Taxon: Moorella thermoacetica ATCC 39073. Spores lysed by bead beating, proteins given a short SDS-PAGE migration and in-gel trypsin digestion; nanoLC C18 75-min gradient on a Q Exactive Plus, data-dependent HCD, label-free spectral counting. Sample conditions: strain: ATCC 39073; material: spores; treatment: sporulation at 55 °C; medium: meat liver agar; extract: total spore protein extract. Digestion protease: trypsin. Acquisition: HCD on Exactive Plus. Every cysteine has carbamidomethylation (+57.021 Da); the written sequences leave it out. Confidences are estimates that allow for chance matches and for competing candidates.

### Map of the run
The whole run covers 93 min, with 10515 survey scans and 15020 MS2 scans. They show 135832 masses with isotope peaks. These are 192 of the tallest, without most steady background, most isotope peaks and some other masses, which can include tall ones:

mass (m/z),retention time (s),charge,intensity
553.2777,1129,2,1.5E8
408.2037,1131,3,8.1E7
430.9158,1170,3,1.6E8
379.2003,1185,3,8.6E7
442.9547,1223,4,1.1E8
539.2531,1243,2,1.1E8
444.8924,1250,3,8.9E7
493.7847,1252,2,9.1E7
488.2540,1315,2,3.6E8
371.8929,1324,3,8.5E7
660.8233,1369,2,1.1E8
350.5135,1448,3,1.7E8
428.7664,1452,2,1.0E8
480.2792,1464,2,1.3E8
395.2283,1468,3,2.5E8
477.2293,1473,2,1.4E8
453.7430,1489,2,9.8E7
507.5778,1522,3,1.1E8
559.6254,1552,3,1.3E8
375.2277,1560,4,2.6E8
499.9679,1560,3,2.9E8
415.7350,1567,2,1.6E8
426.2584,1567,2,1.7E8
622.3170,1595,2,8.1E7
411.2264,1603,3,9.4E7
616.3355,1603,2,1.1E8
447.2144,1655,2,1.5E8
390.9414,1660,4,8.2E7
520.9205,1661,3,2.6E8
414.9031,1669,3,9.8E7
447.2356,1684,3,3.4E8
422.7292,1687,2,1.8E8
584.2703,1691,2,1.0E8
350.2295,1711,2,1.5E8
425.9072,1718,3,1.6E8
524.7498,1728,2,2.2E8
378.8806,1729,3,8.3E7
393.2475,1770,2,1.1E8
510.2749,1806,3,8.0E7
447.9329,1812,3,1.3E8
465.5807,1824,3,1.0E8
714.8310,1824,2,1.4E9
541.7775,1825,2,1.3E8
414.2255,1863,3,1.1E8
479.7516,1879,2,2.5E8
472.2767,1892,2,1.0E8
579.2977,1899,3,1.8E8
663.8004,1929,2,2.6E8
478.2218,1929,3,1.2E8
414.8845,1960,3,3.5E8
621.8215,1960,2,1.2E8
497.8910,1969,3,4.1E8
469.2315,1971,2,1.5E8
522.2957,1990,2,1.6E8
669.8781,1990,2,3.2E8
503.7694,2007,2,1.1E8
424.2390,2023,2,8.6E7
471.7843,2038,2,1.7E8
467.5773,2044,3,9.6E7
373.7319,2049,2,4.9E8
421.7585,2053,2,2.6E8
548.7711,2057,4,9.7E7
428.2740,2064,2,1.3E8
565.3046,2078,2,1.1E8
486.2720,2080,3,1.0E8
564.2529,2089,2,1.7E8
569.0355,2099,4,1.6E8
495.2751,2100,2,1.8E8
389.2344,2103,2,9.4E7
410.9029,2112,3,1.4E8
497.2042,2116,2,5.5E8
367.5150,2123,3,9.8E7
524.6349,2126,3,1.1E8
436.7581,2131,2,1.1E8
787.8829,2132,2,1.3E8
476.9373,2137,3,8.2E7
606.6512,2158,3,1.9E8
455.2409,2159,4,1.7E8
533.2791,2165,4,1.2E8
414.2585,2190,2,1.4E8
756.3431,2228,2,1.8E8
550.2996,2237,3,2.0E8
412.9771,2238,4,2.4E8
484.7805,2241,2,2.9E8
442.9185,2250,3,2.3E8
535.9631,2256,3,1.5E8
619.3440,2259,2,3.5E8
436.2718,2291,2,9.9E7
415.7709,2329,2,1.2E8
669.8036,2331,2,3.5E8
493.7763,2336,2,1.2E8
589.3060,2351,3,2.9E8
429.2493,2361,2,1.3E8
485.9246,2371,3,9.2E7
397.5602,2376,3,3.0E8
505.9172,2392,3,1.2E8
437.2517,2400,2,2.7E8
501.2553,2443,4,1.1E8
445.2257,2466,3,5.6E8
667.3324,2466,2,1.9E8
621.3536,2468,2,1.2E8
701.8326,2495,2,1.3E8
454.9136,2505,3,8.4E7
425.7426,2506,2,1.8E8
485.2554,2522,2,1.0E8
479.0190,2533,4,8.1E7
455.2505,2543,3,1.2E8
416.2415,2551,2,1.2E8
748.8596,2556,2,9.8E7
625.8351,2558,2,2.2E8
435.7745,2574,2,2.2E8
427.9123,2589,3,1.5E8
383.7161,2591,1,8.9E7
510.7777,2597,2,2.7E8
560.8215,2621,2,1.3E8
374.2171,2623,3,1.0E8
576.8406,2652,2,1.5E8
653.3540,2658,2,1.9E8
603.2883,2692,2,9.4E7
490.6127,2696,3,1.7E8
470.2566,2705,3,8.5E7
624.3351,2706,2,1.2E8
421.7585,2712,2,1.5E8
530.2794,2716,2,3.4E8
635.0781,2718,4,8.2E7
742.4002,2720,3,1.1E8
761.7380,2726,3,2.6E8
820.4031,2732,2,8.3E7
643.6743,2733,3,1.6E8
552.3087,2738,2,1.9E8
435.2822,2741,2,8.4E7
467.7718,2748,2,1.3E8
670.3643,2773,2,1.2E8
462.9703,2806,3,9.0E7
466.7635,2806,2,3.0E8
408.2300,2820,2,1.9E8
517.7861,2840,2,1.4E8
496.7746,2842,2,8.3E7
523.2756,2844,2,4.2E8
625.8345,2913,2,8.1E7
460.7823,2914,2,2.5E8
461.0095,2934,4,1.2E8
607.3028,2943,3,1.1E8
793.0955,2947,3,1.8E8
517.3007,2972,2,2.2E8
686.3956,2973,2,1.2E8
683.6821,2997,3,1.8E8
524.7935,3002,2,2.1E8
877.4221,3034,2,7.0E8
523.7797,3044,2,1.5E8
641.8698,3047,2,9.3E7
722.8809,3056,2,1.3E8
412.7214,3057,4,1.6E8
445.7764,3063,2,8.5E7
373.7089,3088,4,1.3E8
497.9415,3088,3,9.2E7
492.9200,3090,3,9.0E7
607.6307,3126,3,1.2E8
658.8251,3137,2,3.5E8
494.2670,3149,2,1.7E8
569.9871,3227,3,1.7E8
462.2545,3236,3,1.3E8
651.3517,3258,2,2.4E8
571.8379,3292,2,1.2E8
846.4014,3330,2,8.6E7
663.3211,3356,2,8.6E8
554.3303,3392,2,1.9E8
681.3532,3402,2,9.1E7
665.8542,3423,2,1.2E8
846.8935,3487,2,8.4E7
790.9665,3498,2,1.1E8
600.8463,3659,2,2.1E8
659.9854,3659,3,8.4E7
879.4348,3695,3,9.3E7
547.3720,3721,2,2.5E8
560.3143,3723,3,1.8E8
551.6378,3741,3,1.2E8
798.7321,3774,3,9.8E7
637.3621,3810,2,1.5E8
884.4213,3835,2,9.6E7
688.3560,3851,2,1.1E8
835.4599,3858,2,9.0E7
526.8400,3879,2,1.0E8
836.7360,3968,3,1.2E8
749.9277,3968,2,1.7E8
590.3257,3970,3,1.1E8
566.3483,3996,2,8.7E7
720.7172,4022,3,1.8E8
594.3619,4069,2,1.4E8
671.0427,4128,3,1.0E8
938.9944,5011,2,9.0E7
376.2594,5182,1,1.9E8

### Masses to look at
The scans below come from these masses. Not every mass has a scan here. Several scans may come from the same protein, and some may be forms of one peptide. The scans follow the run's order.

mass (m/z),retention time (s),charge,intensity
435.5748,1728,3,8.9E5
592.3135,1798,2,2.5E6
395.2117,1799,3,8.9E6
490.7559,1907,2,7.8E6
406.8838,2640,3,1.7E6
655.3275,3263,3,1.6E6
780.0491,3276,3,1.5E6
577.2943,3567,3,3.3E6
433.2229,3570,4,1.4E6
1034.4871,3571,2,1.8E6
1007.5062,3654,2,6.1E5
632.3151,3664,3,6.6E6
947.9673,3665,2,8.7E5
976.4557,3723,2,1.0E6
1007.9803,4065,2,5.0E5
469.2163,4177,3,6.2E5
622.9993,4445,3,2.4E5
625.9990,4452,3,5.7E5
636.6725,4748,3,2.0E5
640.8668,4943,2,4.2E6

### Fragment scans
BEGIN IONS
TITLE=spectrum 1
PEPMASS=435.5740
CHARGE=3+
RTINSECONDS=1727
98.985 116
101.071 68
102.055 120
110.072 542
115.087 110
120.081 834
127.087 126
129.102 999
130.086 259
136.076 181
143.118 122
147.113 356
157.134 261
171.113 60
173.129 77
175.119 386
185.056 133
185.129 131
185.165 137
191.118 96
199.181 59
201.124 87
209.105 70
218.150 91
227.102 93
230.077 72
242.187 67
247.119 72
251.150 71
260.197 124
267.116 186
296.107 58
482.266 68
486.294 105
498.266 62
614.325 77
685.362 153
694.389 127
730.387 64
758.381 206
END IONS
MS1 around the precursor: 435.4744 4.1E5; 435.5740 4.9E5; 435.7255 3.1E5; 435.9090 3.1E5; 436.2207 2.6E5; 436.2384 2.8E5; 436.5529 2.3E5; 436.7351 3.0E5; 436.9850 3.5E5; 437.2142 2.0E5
Proposed sequence: no confident match

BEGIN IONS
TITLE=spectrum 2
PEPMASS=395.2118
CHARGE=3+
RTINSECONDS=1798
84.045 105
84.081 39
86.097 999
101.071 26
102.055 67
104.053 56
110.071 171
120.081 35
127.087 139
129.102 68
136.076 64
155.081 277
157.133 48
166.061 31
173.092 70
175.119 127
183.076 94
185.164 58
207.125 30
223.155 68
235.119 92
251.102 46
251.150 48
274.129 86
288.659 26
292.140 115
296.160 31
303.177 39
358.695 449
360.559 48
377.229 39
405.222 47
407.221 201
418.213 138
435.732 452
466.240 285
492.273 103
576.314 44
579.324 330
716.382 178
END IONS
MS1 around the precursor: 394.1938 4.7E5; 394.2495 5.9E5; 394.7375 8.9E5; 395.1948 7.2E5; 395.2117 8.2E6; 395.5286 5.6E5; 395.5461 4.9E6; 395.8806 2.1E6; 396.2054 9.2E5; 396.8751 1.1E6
Proposed sequence: EALGPHIYQR
Posterior probability: 0.99
Also possible: none in contention
Protein: Glutamine synthetase (Moth_1764, Q2RHM4)
Fragment ions: y1 175.119; y2 303.177; y3 466.240; y4 579.324; y5 716.382; y5²⁺ 358.695; y6²⁺ 407.221; y7²⁺ 435.732; y8²⁺ 492.273; b2-H2O 183.076; b3-H2O 296.160; a1 102.055; a2 173.092; internal GP-CO 127.087; internal GP 155.081; internal PH-CO 207.125; internal HI-CO 223.155; internal PH 235.119; internal HI 251.150; internal GPH 292.140; internal LGPH 405.222; imm(E-H2O) 84.045; imm(L/I) 86.097; imm(Q) 101.071; imm(H) 110.071; imm(Y) 136.076

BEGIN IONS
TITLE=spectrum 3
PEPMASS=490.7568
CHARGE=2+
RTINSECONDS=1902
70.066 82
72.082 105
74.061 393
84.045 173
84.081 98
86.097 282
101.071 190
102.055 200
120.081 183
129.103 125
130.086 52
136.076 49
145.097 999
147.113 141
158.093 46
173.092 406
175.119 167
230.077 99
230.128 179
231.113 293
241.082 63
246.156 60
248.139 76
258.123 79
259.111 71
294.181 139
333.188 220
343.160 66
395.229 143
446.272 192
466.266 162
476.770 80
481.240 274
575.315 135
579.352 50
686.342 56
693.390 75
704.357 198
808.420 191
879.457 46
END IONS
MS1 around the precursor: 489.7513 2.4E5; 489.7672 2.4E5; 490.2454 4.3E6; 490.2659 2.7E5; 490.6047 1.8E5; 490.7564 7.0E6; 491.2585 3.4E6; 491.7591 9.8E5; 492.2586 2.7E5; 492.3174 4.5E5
Proposed sequence: TADNIATFK
Posterior probability: 0.99
Also possible: none in contention
Protein: Glutamine synthetase (Moth_1764, Q2RHM4)
Fragment ions: y1 147.113; y2 294.181; y3 395.229; y4 466.266; y5 579.352; y6 693.390; y7 808.420; y8 879.457; b2 173.092; y1-H2O 129.103; y1-NH3 130.086; a1 74.061; a2 145.097; internal DN 230.077; internal DNI 343.160; imm(K-NH3) 84.081; imm(L/I) 86.097; imm(F) 120.081
Probable second peptide in the scan: QFEELSAR, charge 2, m/z 490.25; its peaks: y1 175.119; y2 246.156; y3 333.188; y4 446.272; y5 575.315; y6 704.357

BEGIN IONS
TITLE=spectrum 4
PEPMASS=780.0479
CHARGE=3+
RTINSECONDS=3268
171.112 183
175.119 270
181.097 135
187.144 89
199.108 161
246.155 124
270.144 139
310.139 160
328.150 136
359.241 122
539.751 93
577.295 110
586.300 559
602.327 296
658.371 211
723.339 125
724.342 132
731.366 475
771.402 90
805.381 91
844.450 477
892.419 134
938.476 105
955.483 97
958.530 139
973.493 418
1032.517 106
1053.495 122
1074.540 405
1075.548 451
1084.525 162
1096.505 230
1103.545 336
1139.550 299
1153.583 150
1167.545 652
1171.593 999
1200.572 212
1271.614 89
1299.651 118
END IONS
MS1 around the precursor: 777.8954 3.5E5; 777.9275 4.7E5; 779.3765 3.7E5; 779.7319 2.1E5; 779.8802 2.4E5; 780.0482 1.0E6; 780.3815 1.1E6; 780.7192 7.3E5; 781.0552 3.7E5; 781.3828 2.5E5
Proposed sequence: TLREM[Oxidation]GTSFGAPTELENELAR
Posterior probability: 0.99
Also possible: none in contention
Protein: Glutamate-1-semialdehyde 2,1-aminomutase (hemL, Q2RJ31)
Fragment ions: y1 175.119; y2 246.155; y3 359.241; y5 602.327; y6 731.366; y7 844.450; y8 973.493; y9 1074.540; y10 1171.593; y10²⁺ 586.300; y12 1299.651; b7 805.381; b8 892.419; b10 1096.505; b11 1167.545; y8-H2O 955.483; y10-H2O 1153.583; y10-H2O²⁺ 577.295; y19-H2O²⁺ 1053.495; b10-H2O²⁺ 539.751; b11-CH4SO 1103.545; a2 187.144; a11 1139.550; internal PT-CO 171.112; internal PT-H2O 181.097; internal PT 199.108; internal APT 270.144; internal PTE-H2O 310.139; internal PTE 328.150; y9+i 1075.548

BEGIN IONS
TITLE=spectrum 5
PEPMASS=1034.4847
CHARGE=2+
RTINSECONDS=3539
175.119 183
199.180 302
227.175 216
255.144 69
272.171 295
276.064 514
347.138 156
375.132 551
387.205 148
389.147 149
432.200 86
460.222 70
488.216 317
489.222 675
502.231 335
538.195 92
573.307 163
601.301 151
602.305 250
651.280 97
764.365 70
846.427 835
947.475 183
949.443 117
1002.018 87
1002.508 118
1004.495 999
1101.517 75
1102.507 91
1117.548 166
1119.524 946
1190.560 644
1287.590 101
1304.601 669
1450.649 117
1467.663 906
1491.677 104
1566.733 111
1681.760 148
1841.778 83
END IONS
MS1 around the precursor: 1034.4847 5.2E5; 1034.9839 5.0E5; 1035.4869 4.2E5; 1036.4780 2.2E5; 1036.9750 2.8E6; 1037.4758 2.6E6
Proposed sequence: LICDVYNADGTPFIGCPR
Posterior probability: 0.99
Also possible: none in contention
Protein: Glutamine synthetase (Moth_1764, Q2RHM4)
Fragment ions: y1 175.119; y2 272.171; y3 432.200; y4 489.222; y5 602.305; y7 846.427; y8 947.475; y9 1004.495; y10 1119.524; y11 1190.560; y12 1304.601; y13 1467.663; y14 1566.733; y15 1681.760; y16 1841.778; b2 227.175; b3 387.205; b4 502.231; b5 601.301; b6 764.365; b8 949.443; y2-NH3 255.144; y10-H2O 1101.517; y13-NH3 1450.649; a2 199.180; a5 573.307; internal CD 276.064; internal CDV 375.132; internal ICD 389.147; internal ICDV 488.216; internal CDVY 538.195

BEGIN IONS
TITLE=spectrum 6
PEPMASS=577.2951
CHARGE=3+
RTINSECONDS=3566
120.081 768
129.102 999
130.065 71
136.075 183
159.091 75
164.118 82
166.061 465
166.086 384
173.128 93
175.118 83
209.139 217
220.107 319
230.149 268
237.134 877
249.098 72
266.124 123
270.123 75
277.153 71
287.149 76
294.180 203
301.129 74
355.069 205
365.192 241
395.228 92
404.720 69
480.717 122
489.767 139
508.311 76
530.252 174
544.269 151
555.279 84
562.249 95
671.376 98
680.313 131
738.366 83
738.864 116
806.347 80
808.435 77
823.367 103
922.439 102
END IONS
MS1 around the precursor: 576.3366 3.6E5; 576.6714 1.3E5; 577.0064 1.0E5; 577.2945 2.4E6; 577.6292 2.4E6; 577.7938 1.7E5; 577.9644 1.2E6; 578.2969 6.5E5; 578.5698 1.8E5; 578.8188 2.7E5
Proposed sequence: VHQWEIEHYLTKF
Posterior probability: 0.99
Also possible: none in contention
Protein: Glutamine synthetase (Moth_1764, Q2RHM4)
Fragment ions: y1 166.086; y2 294.180; y3 395.228; y4 508.311; y5 671.376; y6 808.435; y6²⁺ 404.720; y12³⁺ 544.269; b2 237.134; b3 365.192; b5 680.313; b7 922.439; b8²⁺ 530.252; y2-NH3 277.153; y11-H2O²⁺ 738.366; y11-NH3²⁺ 738.864; a2 209.139; internal TK 230.149; internal HQ 266.124; internal HY 301.129; imm(F) 120.081; imm(Y) 136.075; imm(W) 159.091

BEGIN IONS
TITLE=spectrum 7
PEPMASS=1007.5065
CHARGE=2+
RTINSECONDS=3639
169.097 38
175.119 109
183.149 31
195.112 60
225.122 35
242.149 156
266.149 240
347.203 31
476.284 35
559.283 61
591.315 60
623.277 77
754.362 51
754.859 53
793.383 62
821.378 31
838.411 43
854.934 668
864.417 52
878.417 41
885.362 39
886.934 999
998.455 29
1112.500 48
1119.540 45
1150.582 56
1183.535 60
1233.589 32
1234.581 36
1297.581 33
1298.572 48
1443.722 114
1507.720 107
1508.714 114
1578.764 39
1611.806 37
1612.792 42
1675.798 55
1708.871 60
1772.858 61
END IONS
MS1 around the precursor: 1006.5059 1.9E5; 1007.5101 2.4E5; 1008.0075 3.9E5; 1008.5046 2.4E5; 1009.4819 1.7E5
Proposed sequence: IQPPAPINANIFDM[Oxidation]EATR
Posterior probability: 0.99
Also possible: none in contention
Protein: Glutamine synthetase (Moth_1764, Q2RHM4)
Fragment ions: y1 175.119; y3 347.203; y5 623.277; y8 998.455; y9 1112.500; y10 1183.535; y11 1297.581; y13 1507.720; y13²⁺ 754.362; y14 1578.764; y15 1675.798; y15²⁺ 838.411; y16 1772.858; y16²⁺ 886.934; b2 242.149; y5-CH4SO 559.283; y7-CH4SO 821.378; y10-CH4SO 1119.540; y11-CH4SO 1233.589; y13-CH4SO 1443.722; y15-CH4SO 1611.806; y16-CH4SO 1708.871; y16-CH4SO²⁺ 854.934; y16-NH3²⁺ 878.417; b2-NH3 225.122; internal PA 169.097; internal PP 195.112; internal PPA 266.149; internal PPAPI 476.284; y13²⁺+i 754.859; y13+i 1508.714

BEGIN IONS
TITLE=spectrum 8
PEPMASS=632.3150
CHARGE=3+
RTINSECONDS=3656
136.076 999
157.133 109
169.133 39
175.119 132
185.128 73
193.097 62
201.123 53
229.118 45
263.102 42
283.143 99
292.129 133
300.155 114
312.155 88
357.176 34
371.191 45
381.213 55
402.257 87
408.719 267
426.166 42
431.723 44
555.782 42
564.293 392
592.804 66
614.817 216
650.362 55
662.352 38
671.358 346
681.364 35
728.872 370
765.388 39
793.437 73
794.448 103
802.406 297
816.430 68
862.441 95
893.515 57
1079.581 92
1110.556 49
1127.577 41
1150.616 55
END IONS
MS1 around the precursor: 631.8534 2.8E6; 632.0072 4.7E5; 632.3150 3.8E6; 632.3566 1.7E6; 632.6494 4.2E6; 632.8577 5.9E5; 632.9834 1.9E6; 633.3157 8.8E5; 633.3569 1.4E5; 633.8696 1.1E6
Proposed sequence: AGYFDLTPVDLGEDARR
Posterior probability: 0.99
Also possible: none in contention
Protein: Glutamine synthetase (Moth_1764, Q2RHM4)
Fragment ions: y1 175.119; y3 402.257; y7 816.430; y7²⁺ 408.719; y10 1127.577; y10²⁺ 564.293; y11²⁺ 614.817; y12²⁺ 671.358; y13²⁺ 728.872; y14²⁺ 802.406; b3 292.129; y10-NH3 1110.556; y10-NH3²⁺ 555.782; y12-H2O²⁺ 662.352; internal DL-CO 201.123; internal DL 229.118; internal FD 263.102; internal LGE 300.155; internal PVD 312.155; internal YFD 426.166; imm(Y) 136.076

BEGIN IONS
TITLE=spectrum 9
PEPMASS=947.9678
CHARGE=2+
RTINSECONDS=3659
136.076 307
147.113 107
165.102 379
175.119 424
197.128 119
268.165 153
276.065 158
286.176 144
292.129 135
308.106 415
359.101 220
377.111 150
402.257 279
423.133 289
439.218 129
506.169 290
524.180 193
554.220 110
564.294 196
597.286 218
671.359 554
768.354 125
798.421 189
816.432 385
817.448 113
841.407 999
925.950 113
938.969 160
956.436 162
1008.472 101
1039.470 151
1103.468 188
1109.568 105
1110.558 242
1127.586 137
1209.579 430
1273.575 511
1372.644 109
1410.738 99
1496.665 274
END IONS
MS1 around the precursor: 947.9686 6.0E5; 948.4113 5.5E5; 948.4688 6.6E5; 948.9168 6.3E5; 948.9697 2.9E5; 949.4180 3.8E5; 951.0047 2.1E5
Same neutral mass as scan 8, at another charge and at about the same time. Recurring here: scan 8's b3, y1, y3, y7, y10, y10²⁺ and y12²⁺.
Proposed sequence: AGYFDLTPVDLGEDARR
Posterior probability: 0.90
Also possible: none in contention
Protein: Glutamine synthetase (Moth_1764, Q2RHM4)
Fragment ions: y1 175.119; y3 402.257; y7 816.432; y10 1127.586; y10²⁺ 564.294; y12²⁺ 671.359; b3 292.129; b5 554.220; b7 768.354; y7-H2O 798.421; y10-H2O 1109.568; y10-NH3 1110.558; p-H2O²⁺ 938.969; imm(Y) 136.076
Probable second peptide in the scan: FCDTVGIM[Oxidation]DPFGTYEK, charge 2, m/z 948.42; its peaks: y1 147.113; b2 308.106; b3 423.133; y3 439.218; b4 524.180; y5 597.286; y7 841.407; y8 956.436; y9 1103.468; y11 1273.575; y12 1372.644

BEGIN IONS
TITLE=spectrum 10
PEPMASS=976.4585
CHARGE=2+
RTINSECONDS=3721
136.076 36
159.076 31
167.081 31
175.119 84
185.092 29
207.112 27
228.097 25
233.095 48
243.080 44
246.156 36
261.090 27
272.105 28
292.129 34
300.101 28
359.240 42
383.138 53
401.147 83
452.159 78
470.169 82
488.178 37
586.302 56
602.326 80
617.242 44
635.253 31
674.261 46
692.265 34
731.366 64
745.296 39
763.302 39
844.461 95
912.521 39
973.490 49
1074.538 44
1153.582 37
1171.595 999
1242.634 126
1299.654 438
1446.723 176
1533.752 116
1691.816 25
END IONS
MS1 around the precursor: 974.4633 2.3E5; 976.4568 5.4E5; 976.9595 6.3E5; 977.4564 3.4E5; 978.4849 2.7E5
Relative to scan 4, this peptide measures about 386.22 Da lighter. Recurring here: that scan's y3, y5, y6, y8, y9, y10, y10²⁺ and y12.
Proposed sequence: EMGTSFGAPTELENELAR
Posterior probability: 0.99
Also possible: none in contention
Protein: Glutamate-1-semialdehyde 2,1-aminomutase (hemL, Q2RJ31)
Fragment ions: y1 175.119; y2 246.156; y3 359.240; y5 602.326; y6 731.366; y8 973.490; y9 1074.538; y10 1171.595; y10²⁺ 586.302; y11 1242.634; y12 1299.654; y13 1446.723; y14 1533.752; y16 1691.816; b2 261.090; y10-H2O 1153.582; b2-H2O 243.080; b3-H2O 300.101; b4-H2O 401.147; b5-H2O 488.178; b6-H2O 635.253; b7-H2O 692.265; b8-H2O 763.302; a2 233.095; internal GT 159.076; internal SFG 292.129

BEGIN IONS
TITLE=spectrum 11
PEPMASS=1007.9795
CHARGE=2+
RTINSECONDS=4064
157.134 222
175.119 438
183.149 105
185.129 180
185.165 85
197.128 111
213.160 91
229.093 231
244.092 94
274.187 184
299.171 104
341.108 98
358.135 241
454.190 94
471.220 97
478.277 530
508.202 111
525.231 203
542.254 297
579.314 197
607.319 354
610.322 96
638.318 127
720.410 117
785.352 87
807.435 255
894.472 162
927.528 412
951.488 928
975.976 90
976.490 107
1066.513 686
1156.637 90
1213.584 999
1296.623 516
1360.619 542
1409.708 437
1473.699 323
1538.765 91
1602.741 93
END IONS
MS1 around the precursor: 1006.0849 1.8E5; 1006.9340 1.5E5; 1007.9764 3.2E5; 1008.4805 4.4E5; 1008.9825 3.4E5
Proposed sequence: ALNNELM[Oxidation]FDGSSIEGFVR
Posterior probability: 0.99
Also possible: none in contention
Protein: Glutamine synthetase (Moth_1764, Q2RHM4)
Fragment ions: y1 175.119; y2 274.187; y4 478.277; y5 607.319; y6 720.410; y7 807.435; y8 894.472; y9 951.488; y10 1066.513; y11 1213.584; y12 1360.619; y13 1473.699; y14 1602.741; b2 185.129; b3 299.171; b5 542.254; y12-CH4SO 1296.623; y13-CH4SO 1409.708; b5-NH3 525.231; b6-NH3 638.318; b7-NH3 785.352; a2 157.134; p-CH4SO²⁺ 975.976; internal NN 229.093; internal NE 244.092; internal NNE 358.135; internal LNNE 471.220

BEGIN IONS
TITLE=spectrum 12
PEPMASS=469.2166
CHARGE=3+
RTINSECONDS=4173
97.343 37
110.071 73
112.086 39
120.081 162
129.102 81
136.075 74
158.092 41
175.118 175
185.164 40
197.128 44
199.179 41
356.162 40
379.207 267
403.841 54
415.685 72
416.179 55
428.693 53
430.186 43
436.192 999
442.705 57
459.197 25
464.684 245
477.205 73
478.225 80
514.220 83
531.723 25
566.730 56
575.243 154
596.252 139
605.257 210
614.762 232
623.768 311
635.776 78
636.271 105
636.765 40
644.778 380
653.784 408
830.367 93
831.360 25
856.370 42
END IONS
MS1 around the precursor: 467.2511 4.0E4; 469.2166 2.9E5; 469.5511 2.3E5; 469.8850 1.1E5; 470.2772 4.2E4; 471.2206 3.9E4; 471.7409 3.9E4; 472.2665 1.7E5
Proposed sequence: no confident match

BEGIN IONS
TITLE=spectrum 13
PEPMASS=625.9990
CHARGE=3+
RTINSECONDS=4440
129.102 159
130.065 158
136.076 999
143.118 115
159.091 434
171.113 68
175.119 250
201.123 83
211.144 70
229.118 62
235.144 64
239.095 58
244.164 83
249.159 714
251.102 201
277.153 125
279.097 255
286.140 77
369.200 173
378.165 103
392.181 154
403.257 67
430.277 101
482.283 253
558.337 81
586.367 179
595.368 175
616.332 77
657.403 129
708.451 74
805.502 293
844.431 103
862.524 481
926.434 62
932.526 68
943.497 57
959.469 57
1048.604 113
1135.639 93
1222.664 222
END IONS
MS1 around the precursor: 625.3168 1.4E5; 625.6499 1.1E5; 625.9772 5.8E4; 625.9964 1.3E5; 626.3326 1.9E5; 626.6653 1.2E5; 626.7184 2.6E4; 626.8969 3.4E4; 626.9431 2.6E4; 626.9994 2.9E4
Proposed sequence: YIDYVSSWGPLILGHR
Posterior probability: 0.99
Also possible: none in contention
Protein: Glutamate-1-semialdehyde 2,1-aminomutase (hemL, Q2RJ31)
Fragment ions: y1 175.119; y3 369.200; y4 482.283; y5 595.368; y6 708.451; y7 805.502; y7²⁺ 403.257; y8 862.524; y9 1048.604; y10 1135.639; y11 1222.664; b2 277.153; b3 392.181; a2 249.159; internal LG-CO 143.118; internal LG 171.113; internal ID-CO 201.123; internal PL 211.144; internal ID 229.118; internal DY-CO 251.102; internal DY 279.097; internal DYV 378.165; imm(Y) 136.076; imm(W) 159.091

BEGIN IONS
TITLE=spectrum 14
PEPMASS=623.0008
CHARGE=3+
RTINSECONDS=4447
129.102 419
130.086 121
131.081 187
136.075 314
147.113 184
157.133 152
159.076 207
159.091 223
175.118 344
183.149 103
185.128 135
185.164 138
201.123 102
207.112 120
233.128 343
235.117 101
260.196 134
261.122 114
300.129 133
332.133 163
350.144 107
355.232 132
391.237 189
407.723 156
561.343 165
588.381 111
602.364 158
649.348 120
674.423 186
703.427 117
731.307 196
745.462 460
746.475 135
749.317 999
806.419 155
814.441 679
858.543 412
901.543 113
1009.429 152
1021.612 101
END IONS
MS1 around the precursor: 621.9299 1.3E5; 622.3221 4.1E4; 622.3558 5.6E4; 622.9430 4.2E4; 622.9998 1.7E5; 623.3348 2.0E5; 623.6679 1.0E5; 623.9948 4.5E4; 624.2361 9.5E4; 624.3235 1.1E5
Proposed sequence: HPDPSTNPYLAIAVMLK
Posterior probability: 0.90
Also possible: none in contention
Protein: Glutamine synthetase (Moth_1764, Q2RHM4)
Fragment ions: y1 147.113; y2 260.196; y3 391.237; y5 561.343; y6 674.423; y7 745.462; y8 858.543; y9 1021.612; b2 235.117; b3 350.144; b7 749.317; b9 1009.429; y1-H2O 129.102; y1-NH3 130.086; b3-H2O 332.133; b7-H2O 731.307; internal LA-CO 157.133; internal LA 185.128; internal PY-CO 233.128; internal PY 261.122; internal AIAV 355.232; imm(Y) 136.075

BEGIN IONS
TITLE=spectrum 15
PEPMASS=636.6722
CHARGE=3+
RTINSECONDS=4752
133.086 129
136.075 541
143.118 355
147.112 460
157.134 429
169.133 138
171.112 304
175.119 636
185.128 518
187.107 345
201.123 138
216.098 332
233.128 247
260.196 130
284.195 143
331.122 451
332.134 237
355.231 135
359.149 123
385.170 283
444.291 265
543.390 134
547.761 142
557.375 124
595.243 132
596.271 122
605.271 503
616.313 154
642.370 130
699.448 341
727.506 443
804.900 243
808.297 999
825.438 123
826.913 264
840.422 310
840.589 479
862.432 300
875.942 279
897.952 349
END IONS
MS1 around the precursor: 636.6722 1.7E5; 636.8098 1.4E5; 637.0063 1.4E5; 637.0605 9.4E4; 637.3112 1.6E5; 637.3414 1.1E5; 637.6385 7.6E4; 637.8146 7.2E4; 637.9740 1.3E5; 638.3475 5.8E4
Proposed sequence: HPDPSCNPYLALAVLLK
Posterior probability: 0.90
Also possible: none in contention
Protein: a variant or close relative of Glutamine synthetase (Moth_1764, Q2RHM4)
Fragment ions: y1 147.112; y2 260.196; y5 543.390; y7 727.506; y8 840.589; b7 808.297; b3-H2O 332.134; internal LAV 284.195; internal ALAV 355.231; imm(Y) 136.075

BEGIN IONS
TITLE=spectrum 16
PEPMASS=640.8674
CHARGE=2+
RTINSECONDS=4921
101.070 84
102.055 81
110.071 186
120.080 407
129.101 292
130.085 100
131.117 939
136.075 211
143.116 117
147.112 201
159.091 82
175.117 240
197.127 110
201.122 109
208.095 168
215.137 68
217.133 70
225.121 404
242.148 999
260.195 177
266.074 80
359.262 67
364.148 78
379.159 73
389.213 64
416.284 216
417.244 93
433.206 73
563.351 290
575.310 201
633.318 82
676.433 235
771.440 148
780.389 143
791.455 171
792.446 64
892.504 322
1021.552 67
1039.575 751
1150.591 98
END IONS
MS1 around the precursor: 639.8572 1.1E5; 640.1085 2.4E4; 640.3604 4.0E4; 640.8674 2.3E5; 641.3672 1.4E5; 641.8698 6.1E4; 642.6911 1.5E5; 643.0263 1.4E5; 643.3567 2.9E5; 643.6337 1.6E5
Proposed sequence: LQFTDIFGVLK
Posterior probability: 0.99
Also possible: none in contention
Protein: Glutamine synthetase (Moth_1764, Q2RHM4)
Fragment ions: y1 147.112; y2 260.195; y3 359.262; y4 416.284; y5 563.351; y6 676.433; y7 791.455; y8 892.504; y9 1039.575; b2 242.148; b3 389.213; y1-H2O 129.101; y1-NH3 130.085; y10-H2O²⁺ 575.310; b2-NH3 225.121; internal FTD 364.148; internal IFGV 417.244; internal DIFG 433.206; imm(Q) 101.070; imm(F) 120.080

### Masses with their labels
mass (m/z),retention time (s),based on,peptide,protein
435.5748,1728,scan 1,unlabelled,-
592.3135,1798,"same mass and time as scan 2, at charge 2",EALGPHIYQR,Glutamine synthetase (Q2RHM4)
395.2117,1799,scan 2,EALGPHIYQR,Glutamine synthetase (Q2RHM4)
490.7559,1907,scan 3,TADNIATFK,Glutamine synthetase (Q2RHM4)
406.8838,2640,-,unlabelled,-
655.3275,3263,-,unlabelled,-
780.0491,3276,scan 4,TLREM[Oxidation]GTSFGAPTELENELAR,hemL
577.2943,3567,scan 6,VHQWEIEHYLTKF,Glutamine synthetase (Q2RHM4)
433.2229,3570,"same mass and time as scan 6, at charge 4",VHQWEIEHYLTKF,Glutamine synthetase (Q2RHM4)
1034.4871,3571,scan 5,LICDVYNADGTPFIGCPR,Glutamine synthetase (Q2RHM4)
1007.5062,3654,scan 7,IQPPAPINANIFDM[Oxidation]EATR,Glutamine synthetase (Q2RHM4)
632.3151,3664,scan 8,AGYFDLTPVDLGEDARR,Glutamine synthetase (Q2RHM4)
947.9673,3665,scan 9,AGYFDLTPVDLGEDARR,Glutamine synthetase (Q2RHM4)
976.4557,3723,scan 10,EMGTSFGAPTELENELAR,hemL
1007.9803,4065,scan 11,ALNNELM[Oxidation]FDGSSIEGFVR,Glutamine synthetase (Q2RHM4)
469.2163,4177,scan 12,unlabelled,-
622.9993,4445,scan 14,HPDPSTNPYLAIAVMLK,Glutamine synthetase (Q2RHM4)
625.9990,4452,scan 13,YIDYVSSWGPLILGHR,hemL
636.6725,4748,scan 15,HPDPSCNPYLALAVLLK,a variant or close relative of Glutamine synthetase (Q2RHM4)
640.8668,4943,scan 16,LQFTDIFGVLK,Glutamine synthetase (Q2RHM4)

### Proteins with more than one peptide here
- Scans 2, 3, 5, 6, 7, 8, 9, 11, 14, 15 and 16: 10 peptides of Glutamine synthetase (Moth_1764, Q2RHM4) or of its close relatives.
- Scans 4, 10 and 13: 3 peptides of Glutamate-1-semialdehyde 2,1-aminomutase (hemL, Q2RJ31). These scans cover residues 58-73 and 84-104 of its 437 residues.